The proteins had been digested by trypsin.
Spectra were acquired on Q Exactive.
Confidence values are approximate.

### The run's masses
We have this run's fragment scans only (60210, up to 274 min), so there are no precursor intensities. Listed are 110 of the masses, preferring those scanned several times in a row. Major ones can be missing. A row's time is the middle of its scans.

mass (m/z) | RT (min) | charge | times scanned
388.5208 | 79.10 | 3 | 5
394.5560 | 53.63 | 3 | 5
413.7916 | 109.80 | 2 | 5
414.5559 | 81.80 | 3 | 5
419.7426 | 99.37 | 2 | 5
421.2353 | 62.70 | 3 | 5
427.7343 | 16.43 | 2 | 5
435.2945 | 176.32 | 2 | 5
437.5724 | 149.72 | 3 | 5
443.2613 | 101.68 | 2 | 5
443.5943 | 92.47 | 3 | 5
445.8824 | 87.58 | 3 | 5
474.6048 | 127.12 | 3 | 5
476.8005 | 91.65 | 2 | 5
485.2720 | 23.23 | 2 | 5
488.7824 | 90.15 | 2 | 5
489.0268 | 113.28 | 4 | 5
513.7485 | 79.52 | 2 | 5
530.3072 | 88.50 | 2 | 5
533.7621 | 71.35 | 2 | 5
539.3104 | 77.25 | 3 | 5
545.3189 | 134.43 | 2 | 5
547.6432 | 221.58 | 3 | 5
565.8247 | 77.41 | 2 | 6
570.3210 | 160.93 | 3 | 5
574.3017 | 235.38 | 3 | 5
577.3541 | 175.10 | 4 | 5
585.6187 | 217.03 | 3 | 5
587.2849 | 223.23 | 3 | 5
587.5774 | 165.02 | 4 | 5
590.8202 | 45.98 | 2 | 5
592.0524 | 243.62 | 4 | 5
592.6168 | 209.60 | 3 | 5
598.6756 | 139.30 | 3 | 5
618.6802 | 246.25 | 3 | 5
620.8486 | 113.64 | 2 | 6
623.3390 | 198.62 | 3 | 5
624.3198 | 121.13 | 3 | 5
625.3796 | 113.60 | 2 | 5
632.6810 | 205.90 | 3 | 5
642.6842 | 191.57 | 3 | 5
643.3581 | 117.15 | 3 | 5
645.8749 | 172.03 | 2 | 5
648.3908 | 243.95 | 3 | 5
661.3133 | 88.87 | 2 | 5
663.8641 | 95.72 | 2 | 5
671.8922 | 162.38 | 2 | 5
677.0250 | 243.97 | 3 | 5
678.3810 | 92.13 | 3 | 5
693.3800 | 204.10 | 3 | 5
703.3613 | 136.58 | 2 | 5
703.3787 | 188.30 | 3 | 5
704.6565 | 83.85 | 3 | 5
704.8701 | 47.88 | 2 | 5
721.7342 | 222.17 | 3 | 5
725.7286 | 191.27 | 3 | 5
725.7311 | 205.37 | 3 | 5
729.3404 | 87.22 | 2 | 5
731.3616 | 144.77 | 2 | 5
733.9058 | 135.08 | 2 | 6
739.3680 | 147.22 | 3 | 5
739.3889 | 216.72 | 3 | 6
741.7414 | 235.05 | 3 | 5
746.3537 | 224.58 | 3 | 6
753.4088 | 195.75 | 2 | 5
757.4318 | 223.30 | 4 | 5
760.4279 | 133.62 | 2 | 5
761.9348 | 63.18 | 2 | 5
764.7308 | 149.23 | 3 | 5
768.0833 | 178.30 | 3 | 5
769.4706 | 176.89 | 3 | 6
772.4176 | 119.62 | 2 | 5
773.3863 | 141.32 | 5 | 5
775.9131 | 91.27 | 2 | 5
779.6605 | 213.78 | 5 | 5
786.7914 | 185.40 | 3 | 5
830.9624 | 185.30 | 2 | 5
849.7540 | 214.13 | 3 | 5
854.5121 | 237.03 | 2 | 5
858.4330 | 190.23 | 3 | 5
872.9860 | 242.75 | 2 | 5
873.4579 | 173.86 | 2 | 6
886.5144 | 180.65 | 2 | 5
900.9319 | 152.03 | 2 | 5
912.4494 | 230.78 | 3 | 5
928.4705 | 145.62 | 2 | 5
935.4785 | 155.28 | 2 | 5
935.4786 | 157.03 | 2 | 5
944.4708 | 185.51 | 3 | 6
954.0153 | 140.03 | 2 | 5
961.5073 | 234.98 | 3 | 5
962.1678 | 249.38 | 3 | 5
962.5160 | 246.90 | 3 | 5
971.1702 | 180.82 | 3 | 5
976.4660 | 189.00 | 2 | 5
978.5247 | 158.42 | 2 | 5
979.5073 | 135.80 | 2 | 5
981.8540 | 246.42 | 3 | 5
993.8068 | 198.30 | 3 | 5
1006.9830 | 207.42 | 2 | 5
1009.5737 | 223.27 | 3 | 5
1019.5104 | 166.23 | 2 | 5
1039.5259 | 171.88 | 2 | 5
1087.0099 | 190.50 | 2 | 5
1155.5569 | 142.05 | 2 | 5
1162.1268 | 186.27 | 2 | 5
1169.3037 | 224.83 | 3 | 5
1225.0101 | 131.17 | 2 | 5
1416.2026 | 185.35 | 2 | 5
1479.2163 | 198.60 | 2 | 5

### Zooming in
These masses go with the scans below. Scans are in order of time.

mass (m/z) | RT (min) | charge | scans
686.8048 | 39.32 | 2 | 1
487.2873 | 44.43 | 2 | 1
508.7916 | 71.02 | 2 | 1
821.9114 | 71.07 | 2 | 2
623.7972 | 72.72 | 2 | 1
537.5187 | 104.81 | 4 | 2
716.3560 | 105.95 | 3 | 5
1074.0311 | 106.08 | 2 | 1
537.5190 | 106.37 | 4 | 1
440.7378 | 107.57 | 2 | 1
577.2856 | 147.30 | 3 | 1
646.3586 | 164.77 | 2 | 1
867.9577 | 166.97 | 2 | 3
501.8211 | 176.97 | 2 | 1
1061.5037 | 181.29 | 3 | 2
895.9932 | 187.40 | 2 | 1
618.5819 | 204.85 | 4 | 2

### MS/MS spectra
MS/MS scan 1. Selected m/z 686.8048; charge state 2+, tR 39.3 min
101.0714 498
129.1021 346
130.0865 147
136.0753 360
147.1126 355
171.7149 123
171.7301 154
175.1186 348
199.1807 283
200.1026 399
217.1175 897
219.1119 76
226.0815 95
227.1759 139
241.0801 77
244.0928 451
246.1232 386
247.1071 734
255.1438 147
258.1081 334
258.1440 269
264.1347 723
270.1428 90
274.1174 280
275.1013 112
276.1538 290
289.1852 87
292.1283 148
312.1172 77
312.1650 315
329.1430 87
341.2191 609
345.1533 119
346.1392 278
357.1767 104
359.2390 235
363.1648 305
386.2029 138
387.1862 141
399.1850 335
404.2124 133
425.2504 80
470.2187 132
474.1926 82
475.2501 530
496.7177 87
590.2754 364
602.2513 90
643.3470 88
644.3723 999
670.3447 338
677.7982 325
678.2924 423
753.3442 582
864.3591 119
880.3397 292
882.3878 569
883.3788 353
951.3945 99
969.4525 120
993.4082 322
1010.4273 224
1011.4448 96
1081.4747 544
Peptide: QYAQEYDAQEK (high)
Marked peaks:
147.11  y1
276.15  y2
404.21  y3
475.25  y4
590.28  y5
753.34  y6
882.39  y7
1010.43  y8
1081.47  y9
292.13  b2
363.16  b3
129.10  y1-H2O
130.09  y1-NH3
258.14  y2-H2O
386.20  y3-H2O
387.19  y3-NH3
993.41  y8-NH3
496.72  y8-H2O^2+
274.12  b2-H2O
275.10  b2-NH3
345.15  b3-H2O
346.14  b3-NH3
474.19  b4-NH3
602.25  b5-H2O
880.34  b7-H2O
101.07  a1
264.13  a2
677.80  p-H2O^2+
678.29  p-NH3^2+
200.10  internal AQ
258.11  internal QE
329.14  internal AQE
136.08  immonium Y

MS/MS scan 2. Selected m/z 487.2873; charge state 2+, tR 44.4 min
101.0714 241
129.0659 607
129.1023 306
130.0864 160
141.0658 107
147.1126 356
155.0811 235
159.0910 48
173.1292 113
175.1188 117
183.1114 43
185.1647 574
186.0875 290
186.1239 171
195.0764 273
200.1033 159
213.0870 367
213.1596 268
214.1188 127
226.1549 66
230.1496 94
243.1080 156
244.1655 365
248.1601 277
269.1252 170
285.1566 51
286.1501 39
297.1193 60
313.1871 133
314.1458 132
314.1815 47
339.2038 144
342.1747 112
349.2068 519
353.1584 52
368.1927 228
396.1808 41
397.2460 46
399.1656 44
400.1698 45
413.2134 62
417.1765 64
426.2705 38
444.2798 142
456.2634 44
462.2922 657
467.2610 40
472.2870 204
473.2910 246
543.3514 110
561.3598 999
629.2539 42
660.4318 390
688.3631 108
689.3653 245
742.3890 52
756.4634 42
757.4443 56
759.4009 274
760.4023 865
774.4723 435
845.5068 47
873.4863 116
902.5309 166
Peptide: AGANVVLTTK (high)
Marked peaks:
147.11  y1
248.16  y2
349.21  y3
462.29  y4
561.36  y5
660.43  y6
774.47  y7
845.51  y8
902.53  y9
129.07  b2
200.10  b3
314.15  b4
413.21  b5
129.10  y1-H2O
130.09  y1-NH3
230.15  y2-H2O
444.28  y4-H2O
543.35  y5-H2O
756.46  y7-H2O
757.44  y7-NH3
297.12  b4-NH3
101.07  a2
286.15  a4
185.16  internal VL-CO
186.09  internal AN
186.12  internal NV-CO
213.16  internal VL
214.12  internal NV
243.11  internal GAN
285.16  internal ANV
313.19  internal NVV
342.17  internal GANV
426.27  internal NVVL

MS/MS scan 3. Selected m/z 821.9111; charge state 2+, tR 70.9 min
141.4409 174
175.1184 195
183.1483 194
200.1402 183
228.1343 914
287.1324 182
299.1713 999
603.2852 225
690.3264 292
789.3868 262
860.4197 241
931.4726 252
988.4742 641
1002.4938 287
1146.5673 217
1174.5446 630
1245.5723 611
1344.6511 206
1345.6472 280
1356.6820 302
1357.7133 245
Peptide: NLAVAGDAAAVSGGEGQR (high)
Marked peaks:
175.12  y1
603.29  y6
690.33  y7
789.39  y8
860.42  y9
931.47  y10
1002.49  y11
1174.54  y13
1245.57  y14
1344.65  y15
228.13  b2
299.17  b3
200.14  a2
1345.65  y15 isotope

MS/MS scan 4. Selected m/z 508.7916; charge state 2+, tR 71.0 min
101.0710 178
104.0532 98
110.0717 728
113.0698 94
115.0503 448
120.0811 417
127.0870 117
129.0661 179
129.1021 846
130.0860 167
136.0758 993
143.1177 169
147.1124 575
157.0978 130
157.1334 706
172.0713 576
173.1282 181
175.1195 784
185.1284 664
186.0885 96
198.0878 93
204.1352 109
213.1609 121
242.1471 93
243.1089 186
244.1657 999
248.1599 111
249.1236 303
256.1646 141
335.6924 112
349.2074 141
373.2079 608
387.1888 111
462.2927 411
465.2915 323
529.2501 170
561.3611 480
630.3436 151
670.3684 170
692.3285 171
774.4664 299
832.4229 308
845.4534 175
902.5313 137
Compared with scan 2, this peptide measures about 43.01 Da heavier. Recurring here: that scan's y1, y2, y3, y4, y5, y7 and y9. Moved by the same mass: scan 2's b2 to 172.07, b3 to 243.11.
Peptide: (+43.01)-AGANVVLTTK (fairly high)
Marked peaks:
147.11  y1
248.16  y2
349.21  y3
462.29  y4
561.36  y5
774.47  y7
902.53  y9
115.05  b1
172.07  b2
243.11  b3
129.10  y1-H2O
130.09  y1-NH3

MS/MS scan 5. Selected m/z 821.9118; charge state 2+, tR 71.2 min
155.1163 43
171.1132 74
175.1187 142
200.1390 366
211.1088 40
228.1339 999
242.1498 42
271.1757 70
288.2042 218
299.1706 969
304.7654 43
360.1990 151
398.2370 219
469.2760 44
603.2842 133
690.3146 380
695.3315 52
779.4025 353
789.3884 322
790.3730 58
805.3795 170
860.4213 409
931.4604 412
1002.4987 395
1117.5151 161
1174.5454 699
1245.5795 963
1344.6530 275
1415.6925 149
The same precursor as scan 3 and at about the same time. The peaks in common include that scan's y7, y8, y9, y10, y11, y13, y14 and y15.
Peptide: NLAVAGDAAAVSGGEGQR (high)
Marked peaks:
175.12  y1
360.20  y3
603.28  y6
690.31  y7
789.39  y8
860.42  y9
931.46  y10
1002.50  y11
1117.52  y12
1174.55  y13
1245.58  y14
1344.65  y15
1415.69  y16
228.13  b2
299.17  b3
398.24  b4
469.28  b5
211.11  b2-NH3
695.33  b8-NH3
200.14  a2
271.18  a3
171.11  internal AV
242.15  internal AVA

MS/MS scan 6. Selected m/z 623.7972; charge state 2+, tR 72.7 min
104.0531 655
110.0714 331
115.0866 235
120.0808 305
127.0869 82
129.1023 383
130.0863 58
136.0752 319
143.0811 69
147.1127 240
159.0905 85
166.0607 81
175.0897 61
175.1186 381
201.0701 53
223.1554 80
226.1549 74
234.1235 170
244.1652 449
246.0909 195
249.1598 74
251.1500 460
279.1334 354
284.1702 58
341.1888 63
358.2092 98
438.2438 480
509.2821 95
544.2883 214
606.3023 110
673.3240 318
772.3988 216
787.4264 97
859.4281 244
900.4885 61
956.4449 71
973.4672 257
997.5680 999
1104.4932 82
Peptide: AAMNSVEWNPK (high)
Marked peaks:
147.11  y1
244.17  y2
358.21  y3
544.29  y4
673.32  y5
772.40  y6
859.43  y7
973.47  y8
1104.49  y9
143.08  b2
129.10  y1-H2O
130.09  y1-NH3
226.15  y2-H2O
956.44  y8-NH3
115.09  a2
104.05  immonium M
159.09  immonium W

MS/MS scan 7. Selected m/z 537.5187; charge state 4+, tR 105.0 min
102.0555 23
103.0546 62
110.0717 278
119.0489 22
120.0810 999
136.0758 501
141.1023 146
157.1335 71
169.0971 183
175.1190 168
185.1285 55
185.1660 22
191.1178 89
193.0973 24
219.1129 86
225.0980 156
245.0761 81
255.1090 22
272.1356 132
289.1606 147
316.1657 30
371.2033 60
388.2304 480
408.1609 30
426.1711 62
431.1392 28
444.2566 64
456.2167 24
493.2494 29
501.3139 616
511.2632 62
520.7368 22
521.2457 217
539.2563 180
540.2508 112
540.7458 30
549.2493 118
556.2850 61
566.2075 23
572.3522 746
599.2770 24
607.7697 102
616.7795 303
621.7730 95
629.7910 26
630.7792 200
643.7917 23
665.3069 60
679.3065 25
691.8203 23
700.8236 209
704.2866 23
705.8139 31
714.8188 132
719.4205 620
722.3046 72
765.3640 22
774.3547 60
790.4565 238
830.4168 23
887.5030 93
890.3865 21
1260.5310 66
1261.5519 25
Peptide: HSNSIKDEEGYPAFALVNR (high)
Marked peaks:
175.12  y1
289.16  y2
388.23  y3
501.31  y4
572.35  y5
719.42  y6
790.46  y7
887.50  y8
444.26  y8^2+
225.10  b2
426.17  b4
539.26  b5
456.22  b8^2+
520.74  b9^2+
549.25  b10^2+
1260.53  b11
630.78  b11^2+
679.31  b12^2+
714.82  b13^2+
272.14  y2-NH3
371.20  y3-NH3
408.16  b4-H2O
521.25  b5-H2O
765.36  b7-NH3
621.77  b11-H2O^2+
705.81  b13-H2O^2+
511.26  a5
141.10  internal PA-CO
157.13  internal AL-CO
169.10  internal PA
185.13  internal AL
191.12  internal AF-CO
219.11  internal AF
245.08  internal DE
316.17  internal PAF
431.14  internal DEEG
102.06  immonium E
110.07  immonium H
120.08  immonium F
136.08  immonium Y

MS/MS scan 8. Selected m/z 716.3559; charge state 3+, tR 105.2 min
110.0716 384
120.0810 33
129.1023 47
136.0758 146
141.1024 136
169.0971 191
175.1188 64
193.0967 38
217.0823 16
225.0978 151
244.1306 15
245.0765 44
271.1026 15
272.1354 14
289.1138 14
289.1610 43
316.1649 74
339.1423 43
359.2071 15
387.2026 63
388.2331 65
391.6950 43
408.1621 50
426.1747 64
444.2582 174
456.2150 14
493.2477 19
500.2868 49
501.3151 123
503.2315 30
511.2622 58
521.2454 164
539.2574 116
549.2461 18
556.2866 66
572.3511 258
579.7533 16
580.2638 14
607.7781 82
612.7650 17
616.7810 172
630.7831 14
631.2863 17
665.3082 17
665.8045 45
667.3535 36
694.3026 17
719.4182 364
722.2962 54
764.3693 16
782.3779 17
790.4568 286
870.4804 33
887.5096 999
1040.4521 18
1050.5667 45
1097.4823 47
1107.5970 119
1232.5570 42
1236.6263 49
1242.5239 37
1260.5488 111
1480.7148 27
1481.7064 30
Same neutral mass as scan 7, in a different charge state and at about the same time. Shared peaks include scan 7's y2, y3, y4, y5, y6, y7, y8 and y8^2+.
Peptide: HSNSIKDEEGYPAFALVNR (high)
Marked peaks:
175.12  y1
289.16  y2
388.23  y3
501.32  y4
572.35  y5
719.42  y6
790.46  y7
887.51  y8
444.26  y8^2+
1050.57  y9
1107.60  y10
1236.63  y11
1480.71  y13
225.10  b2
339.14  b3
426.17  b4
539.26  b5
667.35  b6
782.38  b7
391.70  b7^2+
456.22  b8^2+
1040.45  b9
1097.48  b10
549.25  b10^2+
1260.55  b11
630.78  b11^2+
272.14  y2-NH3
870.48  y8-NH3
408.16  b4-H2O
521.25  b5-H2O
764.37  b7-H2O
1242.52  b11-H2O
511.26  a5
1232.56  a11
141.10  internal PA-CO
169.10  internal PA
217.08  internal DE-CO
244.13  internal KD
245.08  internal DE
271.10  internal SNS-H2O
289.11  internal SNS
316.16  internal PAF
387.20  internal PAFA
500.29  internal PAFAL
110.07  immonium H
120.08  immonium F
136.08  immonium Y
631.29  b11^2+ isotope
1481.71  y13 isotope

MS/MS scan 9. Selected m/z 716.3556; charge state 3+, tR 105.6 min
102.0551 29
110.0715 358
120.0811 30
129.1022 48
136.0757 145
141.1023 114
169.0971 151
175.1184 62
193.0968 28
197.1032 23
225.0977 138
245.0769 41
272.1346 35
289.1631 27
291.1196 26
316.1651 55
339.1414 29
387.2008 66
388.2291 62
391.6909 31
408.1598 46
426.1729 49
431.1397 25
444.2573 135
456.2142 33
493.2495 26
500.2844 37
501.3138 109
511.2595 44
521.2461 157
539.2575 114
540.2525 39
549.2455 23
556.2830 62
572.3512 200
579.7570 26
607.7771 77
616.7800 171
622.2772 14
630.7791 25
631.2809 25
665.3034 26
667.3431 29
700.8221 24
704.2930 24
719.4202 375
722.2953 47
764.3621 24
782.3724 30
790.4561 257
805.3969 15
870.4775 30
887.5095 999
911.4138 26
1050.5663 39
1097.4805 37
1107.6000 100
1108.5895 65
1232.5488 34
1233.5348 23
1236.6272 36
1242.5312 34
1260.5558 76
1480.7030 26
Same neutral mass as scan 7, in a different charge state. Shared peaks include scan 7's y2, y3, y4, y5, y6, y7, y8 and y8^2+.
Peptide: HSNSIKDEEGYPAFALVNR (high)
Marked peaks:
175.12  y1
289.16  y2
388.23  y3
501.31  y4
572.35  y5
719.42  y6
790.46  y7
887.51  y8
444.26  y8^2+
1050.57  y9
1107.60  y10
1236.63  y11
1480.70  y13
225.10  b2
339.14  b3
426.17  b4
539.26  b5
667.34  b6
782.37  b7
391.69  b7^2+
911.41  b8
456.21  b8^2+
1097.48  b10
549.25  b10^2+
1260.56  b11
630.78  b11^2+
272.13  y2-NH3
870.48  y8-NH3
408.16  b4-H2O
521.25  b5-H2O
764.36  b7-H2O
1242.53  b11-H2O
197.10  a2
511.26  a5
1232.55  a11
141.10  internal PA-CO
169.10  internal PA
245.08  internal DE
316.17  internal PAF
387.20  internal PAFA
431.14  internal DEEG
500.28  internal PAFAL
102.06  immonium E
110.07  immonium H
120.08  immonium F
136.08  immonium Y
631.28  b11^2+ isotope

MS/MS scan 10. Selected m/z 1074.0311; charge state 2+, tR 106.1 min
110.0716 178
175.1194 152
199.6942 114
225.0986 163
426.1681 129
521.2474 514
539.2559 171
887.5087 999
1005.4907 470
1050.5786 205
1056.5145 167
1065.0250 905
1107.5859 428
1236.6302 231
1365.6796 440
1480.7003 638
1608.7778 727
Same neutral mass as scan 8, in a different charge state. Shared peaks include that scan's b4, b5, y1, y8, y9, y10, y11 and y13.
Peptide: HSNSIKDEEGYPAFALVNR (high)
Marked peaks:
175.12  y1
887.51  y8
1050.58  y9
1107.59  y10
1236.63  y11
1365.68  y12
1480.70  y13
1608.78  y14
1005.49  y18^2+
225.10  b2
426.17  b4
539.26  b5
521.25  b5-H2O
1065.03  p-H2O^2+
110.07  immonium H

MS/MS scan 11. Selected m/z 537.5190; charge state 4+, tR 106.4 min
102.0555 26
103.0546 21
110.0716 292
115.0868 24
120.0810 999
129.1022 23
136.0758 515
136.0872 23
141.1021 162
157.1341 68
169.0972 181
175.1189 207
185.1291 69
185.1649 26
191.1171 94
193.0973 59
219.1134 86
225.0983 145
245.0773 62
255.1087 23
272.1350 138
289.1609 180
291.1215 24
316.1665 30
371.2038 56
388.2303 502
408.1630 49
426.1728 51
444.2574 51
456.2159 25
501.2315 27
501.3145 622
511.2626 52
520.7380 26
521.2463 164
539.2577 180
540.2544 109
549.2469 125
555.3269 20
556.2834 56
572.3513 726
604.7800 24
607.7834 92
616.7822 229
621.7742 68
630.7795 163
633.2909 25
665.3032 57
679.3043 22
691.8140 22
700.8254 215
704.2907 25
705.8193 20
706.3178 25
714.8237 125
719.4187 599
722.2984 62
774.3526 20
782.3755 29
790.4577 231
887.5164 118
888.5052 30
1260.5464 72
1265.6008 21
The same neutral mass as scan 10, in a different charge state and at about the same time. Recurring here: that scan's b2, b4, b5, y1 and y8.
Peptide: HSNSIKDEEGYPAFALVNR (high)
Marked peaks:
175.12  y1
289.16  y2
388.23  y3
501.31  y4
572.35  y5
719.42  y6
790.46  y7
887.52  y8
444.26  y8^2+
225.10  b2
426.17  b4
539.26  b5
782.38  b7
456.22  b8^2+
520.74  b9^2+
549.25  b10^2+
1260.55  b11
630.78  b11^2+
679.30  b12^2+
714.82  b13^2+
272.14  y2-NH3
371.20  y3-NH3
555.33  y5-NH3
408.16  b4-H2O
521.25  b5-H2O
621.77  b11-H2O^2+
705.82  b13-H2O^2+
511.26  a5
141.10  internal PA-CO
157.13  internal AL-CO
169.10  internal PA
185.13  internal AL
191.12  internal AF-CO
219.11  internal AF
245.08  internal DE
316.17  internal PAF
102.06  immonium E
110.07  immonium H
120.08  immonium F
136.08  immonium Y
706.32  b13-H2O^2+ isotope

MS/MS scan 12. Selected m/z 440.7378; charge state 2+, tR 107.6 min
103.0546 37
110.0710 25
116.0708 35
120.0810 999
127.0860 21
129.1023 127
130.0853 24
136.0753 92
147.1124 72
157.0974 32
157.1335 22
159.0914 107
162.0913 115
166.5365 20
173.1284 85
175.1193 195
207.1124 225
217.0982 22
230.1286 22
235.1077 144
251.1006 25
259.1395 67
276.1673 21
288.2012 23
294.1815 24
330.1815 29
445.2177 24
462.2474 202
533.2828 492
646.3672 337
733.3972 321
Peptide: FSIAWTR (high)
Marked peaks:
175.12  y1
276.17  y2
462.25  y3
533.28  y4
646.37  y5
733.40  y6
235.11  b2
259.14  y2-NH3
445.22  y3-NH3
217.10  b2-H2O
330.18  b3-H2O
207.11  a2
120.08  immonium F
159.09  immonium W

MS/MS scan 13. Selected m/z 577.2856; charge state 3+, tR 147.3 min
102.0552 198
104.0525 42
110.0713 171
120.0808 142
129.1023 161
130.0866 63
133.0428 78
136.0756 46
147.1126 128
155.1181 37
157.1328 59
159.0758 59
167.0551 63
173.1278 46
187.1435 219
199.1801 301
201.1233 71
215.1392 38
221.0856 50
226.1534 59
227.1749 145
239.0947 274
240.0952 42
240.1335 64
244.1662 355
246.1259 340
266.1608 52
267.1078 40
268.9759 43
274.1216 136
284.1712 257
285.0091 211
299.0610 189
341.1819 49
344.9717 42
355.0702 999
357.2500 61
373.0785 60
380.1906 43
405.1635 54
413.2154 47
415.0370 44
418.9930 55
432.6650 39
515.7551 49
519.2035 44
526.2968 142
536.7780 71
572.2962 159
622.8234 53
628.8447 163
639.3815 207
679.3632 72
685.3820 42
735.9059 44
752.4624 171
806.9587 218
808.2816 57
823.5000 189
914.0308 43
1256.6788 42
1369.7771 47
Peptide: C(+57.02)LMNC(+57.02)EVAIILEHK (high)
Marked peaks:
147.11  y1
284.17  y2
413.22  y3
526.30  y4
639.38  y5
752.46  y6
823.50  y7
274.12  b2
405.16  b3
519.20  b4
808.28  b6
129.10  y1-H2O
130.09  y1-NH3
266.16  y2-H2O
133.04  a1
246.13  a2
380.19  internal LEH
102.06  immonium E
104.05  immonium M
110.07  immonium H

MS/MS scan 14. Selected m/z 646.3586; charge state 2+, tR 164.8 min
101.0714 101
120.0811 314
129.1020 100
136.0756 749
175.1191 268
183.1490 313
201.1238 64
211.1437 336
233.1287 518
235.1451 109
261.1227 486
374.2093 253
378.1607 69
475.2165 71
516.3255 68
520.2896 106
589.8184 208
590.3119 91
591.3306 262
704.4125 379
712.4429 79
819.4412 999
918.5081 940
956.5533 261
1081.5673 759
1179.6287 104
Peptide: LPYVDLATMIR (high)
Marked peaks:
175.12  y1
520.29  y4
591.33  y5
704.41  y6
819.44  y7
918.51  y8
1081.57  y9
589.82  y10^2+
211.14  b2
374.21  b3
183.15  a2
233.13  internal PY-CO
261.12  internal PY
475.22  internal PYVD
136.08  immonium Y

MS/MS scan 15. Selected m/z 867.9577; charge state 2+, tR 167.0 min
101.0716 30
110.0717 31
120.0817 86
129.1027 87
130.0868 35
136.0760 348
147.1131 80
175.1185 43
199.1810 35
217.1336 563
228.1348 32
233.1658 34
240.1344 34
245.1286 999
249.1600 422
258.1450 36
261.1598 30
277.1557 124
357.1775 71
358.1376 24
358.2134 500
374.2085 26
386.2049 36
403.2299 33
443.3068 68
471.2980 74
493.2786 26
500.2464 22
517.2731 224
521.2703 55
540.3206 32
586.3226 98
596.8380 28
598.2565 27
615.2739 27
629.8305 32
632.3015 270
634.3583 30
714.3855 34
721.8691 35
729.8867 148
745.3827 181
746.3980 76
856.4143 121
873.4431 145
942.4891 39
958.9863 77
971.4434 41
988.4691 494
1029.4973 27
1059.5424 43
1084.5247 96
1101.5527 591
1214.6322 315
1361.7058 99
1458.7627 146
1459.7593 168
Peptide: YLPFILN(+0.98)QIDNQQK (fairly high)
Marked peaks:
147.11  y1
403.23  y3
517.27  y4
632.30  y5
745.38  y6
873.44  y7
988.47  y8
1101.55  y9
1214.63  y10
1361.71  y11
1458.76  y12
729.89  y12^2+
277.16  b2
374.21  b3
521.27  b4
634.36  b5
129.10  y1-H2O
130.09  y1-NH3
258.15  y2-NH3
386.20  y3-NH3
500.25  y4-NH3
615.27  y5-NH3
856.41  y7-NH3
971.44  y8-NH3
1084.52  y9-NH3
249.16  a2
493.28  a4
217.13  internal PF-CO
233.17  internal FI-CO
245.13  internal PF
261.16  internal FI
357.18  internal LN(+0.98)Q
358.14  internal DNQ
358.21  internal LPF
471.30  internal LPFI
586.32  internal PFILN(+0.98)
714.39  internal PFILN(+0.98)Q
101.07  immonium Q
120.08  immonium F
136.08  immonium Y
1459.76  y12 isotope

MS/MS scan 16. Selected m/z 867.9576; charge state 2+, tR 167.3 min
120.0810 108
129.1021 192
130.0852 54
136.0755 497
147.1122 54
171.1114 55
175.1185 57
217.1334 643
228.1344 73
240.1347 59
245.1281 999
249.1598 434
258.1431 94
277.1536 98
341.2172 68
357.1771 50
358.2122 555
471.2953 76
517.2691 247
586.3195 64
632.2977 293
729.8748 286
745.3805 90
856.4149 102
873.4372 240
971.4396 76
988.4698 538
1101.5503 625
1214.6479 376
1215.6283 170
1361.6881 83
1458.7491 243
The same precursor as scan 15 and at about the same time. Recurring here: scan 15's y5, y6, y7, y8, y9, y11, y12 and y12^2+.
Peptide: YLPFILN(+0.98)QIDNQQK (high)
Marked peaks:
147.11  y1
517.27  y4
632.30  y5
745.38  y6
873.44  y7
988.47  y8
1101.55  y9
1361.69  y11
1458.75  y12
729.87  y12^2+
277.15  b2
129.10  y1-H2O
130.09  y1-NH3
258.14  y2-NH3
856.41  y7-NH3
971.44  y8-NH3
249.16  a2
217.13  internal PF-CO
245.13  internal PF
357.18  internal LN(+0.98)Q
358.21  internal LPF
471.30  internal LPFI
586.32  internal PFILN(+0.98)
120.08  immonium F
136.08  immonium Y

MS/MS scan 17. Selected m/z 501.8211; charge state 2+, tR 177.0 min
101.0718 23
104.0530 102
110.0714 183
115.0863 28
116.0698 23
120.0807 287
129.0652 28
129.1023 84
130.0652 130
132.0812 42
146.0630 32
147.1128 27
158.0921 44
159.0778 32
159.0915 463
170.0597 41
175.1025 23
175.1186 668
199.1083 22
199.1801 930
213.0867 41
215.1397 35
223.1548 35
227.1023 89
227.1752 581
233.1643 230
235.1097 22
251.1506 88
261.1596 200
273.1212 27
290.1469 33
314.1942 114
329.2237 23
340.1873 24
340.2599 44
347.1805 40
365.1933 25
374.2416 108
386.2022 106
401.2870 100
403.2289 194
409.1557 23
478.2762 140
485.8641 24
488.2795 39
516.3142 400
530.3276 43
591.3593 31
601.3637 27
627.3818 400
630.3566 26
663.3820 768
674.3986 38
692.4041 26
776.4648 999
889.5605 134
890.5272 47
Peptide: LLLFILDR (high)
Marked peaks:
175.12  y1
290.15  y2
403.23  y3
516.31  y4
663.38  y5
776.46  y6
227.18  b2
340.26  b3
158.09  y1-NH3
273.12  y2-NH3
386.20  y3-NH3
199.18  a2
233.16  internal LF-CO
261.16  internal LF
374.24  internal LLF
120.08  immonium F
Likely also present: HLNLLTWPEILR, 3+, precursor 502.29. Ions: b2 251.15, b3 365.19, y3 401.29, b4 478.28, y4 530.33, b5 591.36, y5 627.38, b6 692.40

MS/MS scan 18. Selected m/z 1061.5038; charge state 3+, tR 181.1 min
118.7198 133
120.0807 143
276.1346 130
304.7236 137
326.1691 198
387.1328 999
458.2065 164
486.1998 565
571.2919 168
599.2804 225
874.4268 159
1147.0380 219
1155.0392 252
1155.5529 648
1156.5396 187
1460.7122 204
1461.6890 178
Peptide: C(+57.02)PEVLFQPSFIGM(+15.99)EAPGIHEATYNSIMK (low)
Marked peaks:
1460.71  y13
1155.04  y21^2+
387.13  b3
486.20  b4
599.28  b5
874.43  b7
1155.55  b21-NH3^2+
458.21  a4
571.29  a5
276.13  internal FQ
326.17  internal PEV
120.08  immonium F

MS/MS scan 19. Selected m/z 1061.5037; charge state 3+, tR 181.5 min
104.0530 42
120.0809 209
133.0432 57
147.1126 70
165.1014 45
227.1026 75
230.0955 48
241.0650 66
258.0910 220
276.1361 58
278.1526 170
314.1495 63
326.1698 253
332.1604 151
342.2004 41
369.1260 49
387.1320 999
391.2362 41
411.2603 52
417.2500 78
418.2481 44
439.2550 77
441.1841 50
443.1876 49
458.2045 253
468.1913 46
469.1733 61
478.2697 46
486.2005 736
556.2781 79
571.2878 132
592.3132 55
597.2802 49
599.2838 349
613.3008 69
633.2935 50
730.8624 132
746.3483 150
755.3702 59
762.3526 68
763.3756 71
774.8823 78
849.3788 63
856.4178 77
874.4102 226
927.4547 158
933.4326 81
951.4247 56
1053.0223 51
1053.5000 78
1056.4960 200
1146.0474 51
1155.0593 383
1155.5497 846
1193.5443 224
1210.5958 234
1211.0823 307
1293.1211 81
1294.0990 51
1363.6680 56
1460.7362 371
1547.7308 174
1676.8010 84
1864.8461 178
Peptide: C(+57.02)PEVLFQPSFIGM(+15.99)EAPGIHEATYNSIMK (high)
Marked peaks:
147.11  y1
278.15  y2
391.24  y3
478.27  y4
592.31  y5
755.37  y6
856.42  y7
927.45  y8
1056.50  y9
1193.54  y10
597.28  y10^2+
1363.67  y12
1460.74  y13
730.86  y13^2+
1864.85  y17
1155.06  y21^2+
258.09  b2
387.13  b3
486.20  b4
599.28  b5
746.35  b6
874.41  b7
1146.05  y21-H2O^2+
369.13  b3-H2O
468.19  b4-H2O
1155.55  b21-NH3^2+
133.04  a1
230.10  a2
458.20  a4
571.29  a5
227.10  internal PE
276.14  internal FQ
314.15  internal PSF-H2O
326.17  internal PEV
332.16  internal PSF
342.20  internal EVL
439.26  internal PEVL
104.05  immonium M
120.08  immonium F

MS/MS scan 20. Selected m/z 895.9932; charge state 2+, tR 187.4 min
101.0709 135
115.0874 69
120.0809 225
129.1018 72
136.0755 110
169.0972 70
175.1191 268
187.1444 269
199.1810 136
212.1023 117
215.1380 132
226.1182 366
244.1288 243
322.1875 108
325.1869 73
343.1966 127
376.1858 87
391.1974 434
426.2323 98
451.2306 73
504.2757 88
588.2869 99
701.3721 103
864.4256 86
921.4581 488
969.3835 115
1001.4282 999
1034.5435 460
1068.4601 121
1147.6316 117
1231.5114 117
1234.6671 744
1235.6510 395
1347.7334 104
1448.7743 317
Peptide: TLQTISLLGYLHEFR (high)
Marked peaks:
175.12  y1
322.19  y2
451.23  y3
588.29  y4
701.37  y5
864.43  y6
921.46  y7
1034.54  y8
1147.63  y9
1234.67  y10
1347.73  y11
1448.77  y12
215.14  b2
343.20  b3
325.19  b3-H2O
426.23  b4-H2O
187.14  a2
101.07  immonium Q
120.08  immonium F
136.08  immonium Y

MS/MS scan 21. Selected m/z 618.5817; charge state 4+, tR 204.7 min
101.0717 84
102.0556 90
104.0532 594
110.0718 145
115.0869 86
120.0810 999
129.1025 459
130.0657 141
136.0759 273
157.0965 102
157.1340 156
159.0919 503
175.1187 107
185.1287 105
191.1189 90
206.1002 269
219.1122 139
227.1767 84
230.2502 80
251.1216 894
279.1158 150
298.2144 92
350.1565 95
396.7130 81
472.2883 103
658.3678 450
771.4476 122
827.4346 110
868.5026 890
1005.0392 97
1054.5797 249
Peptide: MFAILLEHYNGKWPLWLSPR (high)
Marked peaks:
175.12  y1
472.29  y4
658.37  y5
771.45  y6
868.50  y7
1054.58  y8
827.43  y13^2+
1005.04  y16^2+
279.12  b2
350.16  b3
251.12  a2
157.13  internal AI-CO
185.13  internal AI
191.12  internal FA-CO
219.11  internal FA
227.18  internal IL
298.21  internal AIL
102.06  immonium E
104.05  immonium M
110.07  immonium H
120.08  immonium F
136.08  immonium Y
159.09  immonium W

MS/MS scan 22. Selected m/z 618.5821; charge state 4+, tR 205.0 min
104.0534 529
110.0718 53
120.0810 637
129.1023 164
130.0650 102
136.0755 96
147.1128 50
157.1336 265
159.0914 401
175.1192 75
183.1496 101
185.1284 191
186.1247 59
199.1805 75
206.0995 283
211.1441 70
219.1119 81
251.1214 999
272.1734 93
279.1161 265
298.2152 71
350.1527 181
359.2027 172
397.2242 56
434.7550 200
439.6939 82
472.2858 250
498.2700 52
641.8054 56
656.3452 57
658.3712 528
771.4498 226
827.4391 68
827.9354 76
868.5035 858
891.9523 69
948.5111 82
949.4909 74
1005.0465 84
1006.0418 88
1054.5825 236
Same precursor as scan 21 and at about the same time. The peaks in common include scan 21's y1, y4, y5, y6, y7, y8, y13^2+ and y16^2+.
Peptide: MFAILLEHYNGKWPLWLSPR (high)
Marked peaks:
175.12  y1
272.17  y2
359.20  y3
472.29  y4
658.37  y5
771.45  y6
868.50  y7
434.76  y7^2+
1054.58  y8
827.44  y13^2+
891.95  y14^2+
948.51  y15^2+
1005.05  y16^2+
279.12  b2
350.15  b3
251.12  a2
157.13  internal AI-CO
183.15  internal PL-CO
185.13  internal AI
186.12  internal GK
211.14  internal PL
219.11  internal FA
397.22  internal WPL
104.05  immonium M
110.07  immonium H
120.08  immonium F
136.08  immonium Y
159.09  immonium W
827.94  y13^2+ isotope

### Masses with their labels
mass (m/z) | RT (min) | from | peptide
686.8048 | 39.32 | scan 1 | QYAQEYDAQEK
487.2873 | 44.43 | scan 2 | AGANVVLTTK
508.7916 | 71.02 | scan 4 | (+43.01)-AGANVVLTTK
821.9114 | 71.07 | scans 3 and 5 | NLAVAGDAAAVSGGEGQR
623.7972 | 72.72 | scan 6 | AAMNSVEWNPK
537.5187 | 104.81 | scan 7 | HSNSIKDEEGYPAFALVNR
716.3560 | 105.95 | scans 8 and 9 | HSNSIKDEEGYPAFALVNR
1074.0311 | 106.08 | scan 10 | HSNSIKDEEGYPAFALVNR
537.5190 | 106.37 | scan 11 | HSNSIKDEEGYPAFALVNR
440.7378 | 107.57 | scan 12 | FSIAWTR
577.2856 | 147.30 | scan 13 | C(+57.02)LMNC(+57.02)EVAIILEHK
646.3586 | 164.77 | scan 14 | LPYVDLATMIR
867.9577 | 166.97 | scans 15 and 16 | YLPFILN(+0.98)QIDNQQK
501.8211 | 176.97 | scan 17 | LLLFILDR
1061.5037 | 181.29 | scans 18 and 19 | C(+57.02)PEVLFQPSFIGM(+15.99)EAPGIHEATYNSIMK
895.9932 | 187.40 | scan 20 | TLQTISLLGYLHEFR
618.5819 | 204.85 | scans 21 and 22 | MFAILLEHYNGKWPLWLSPR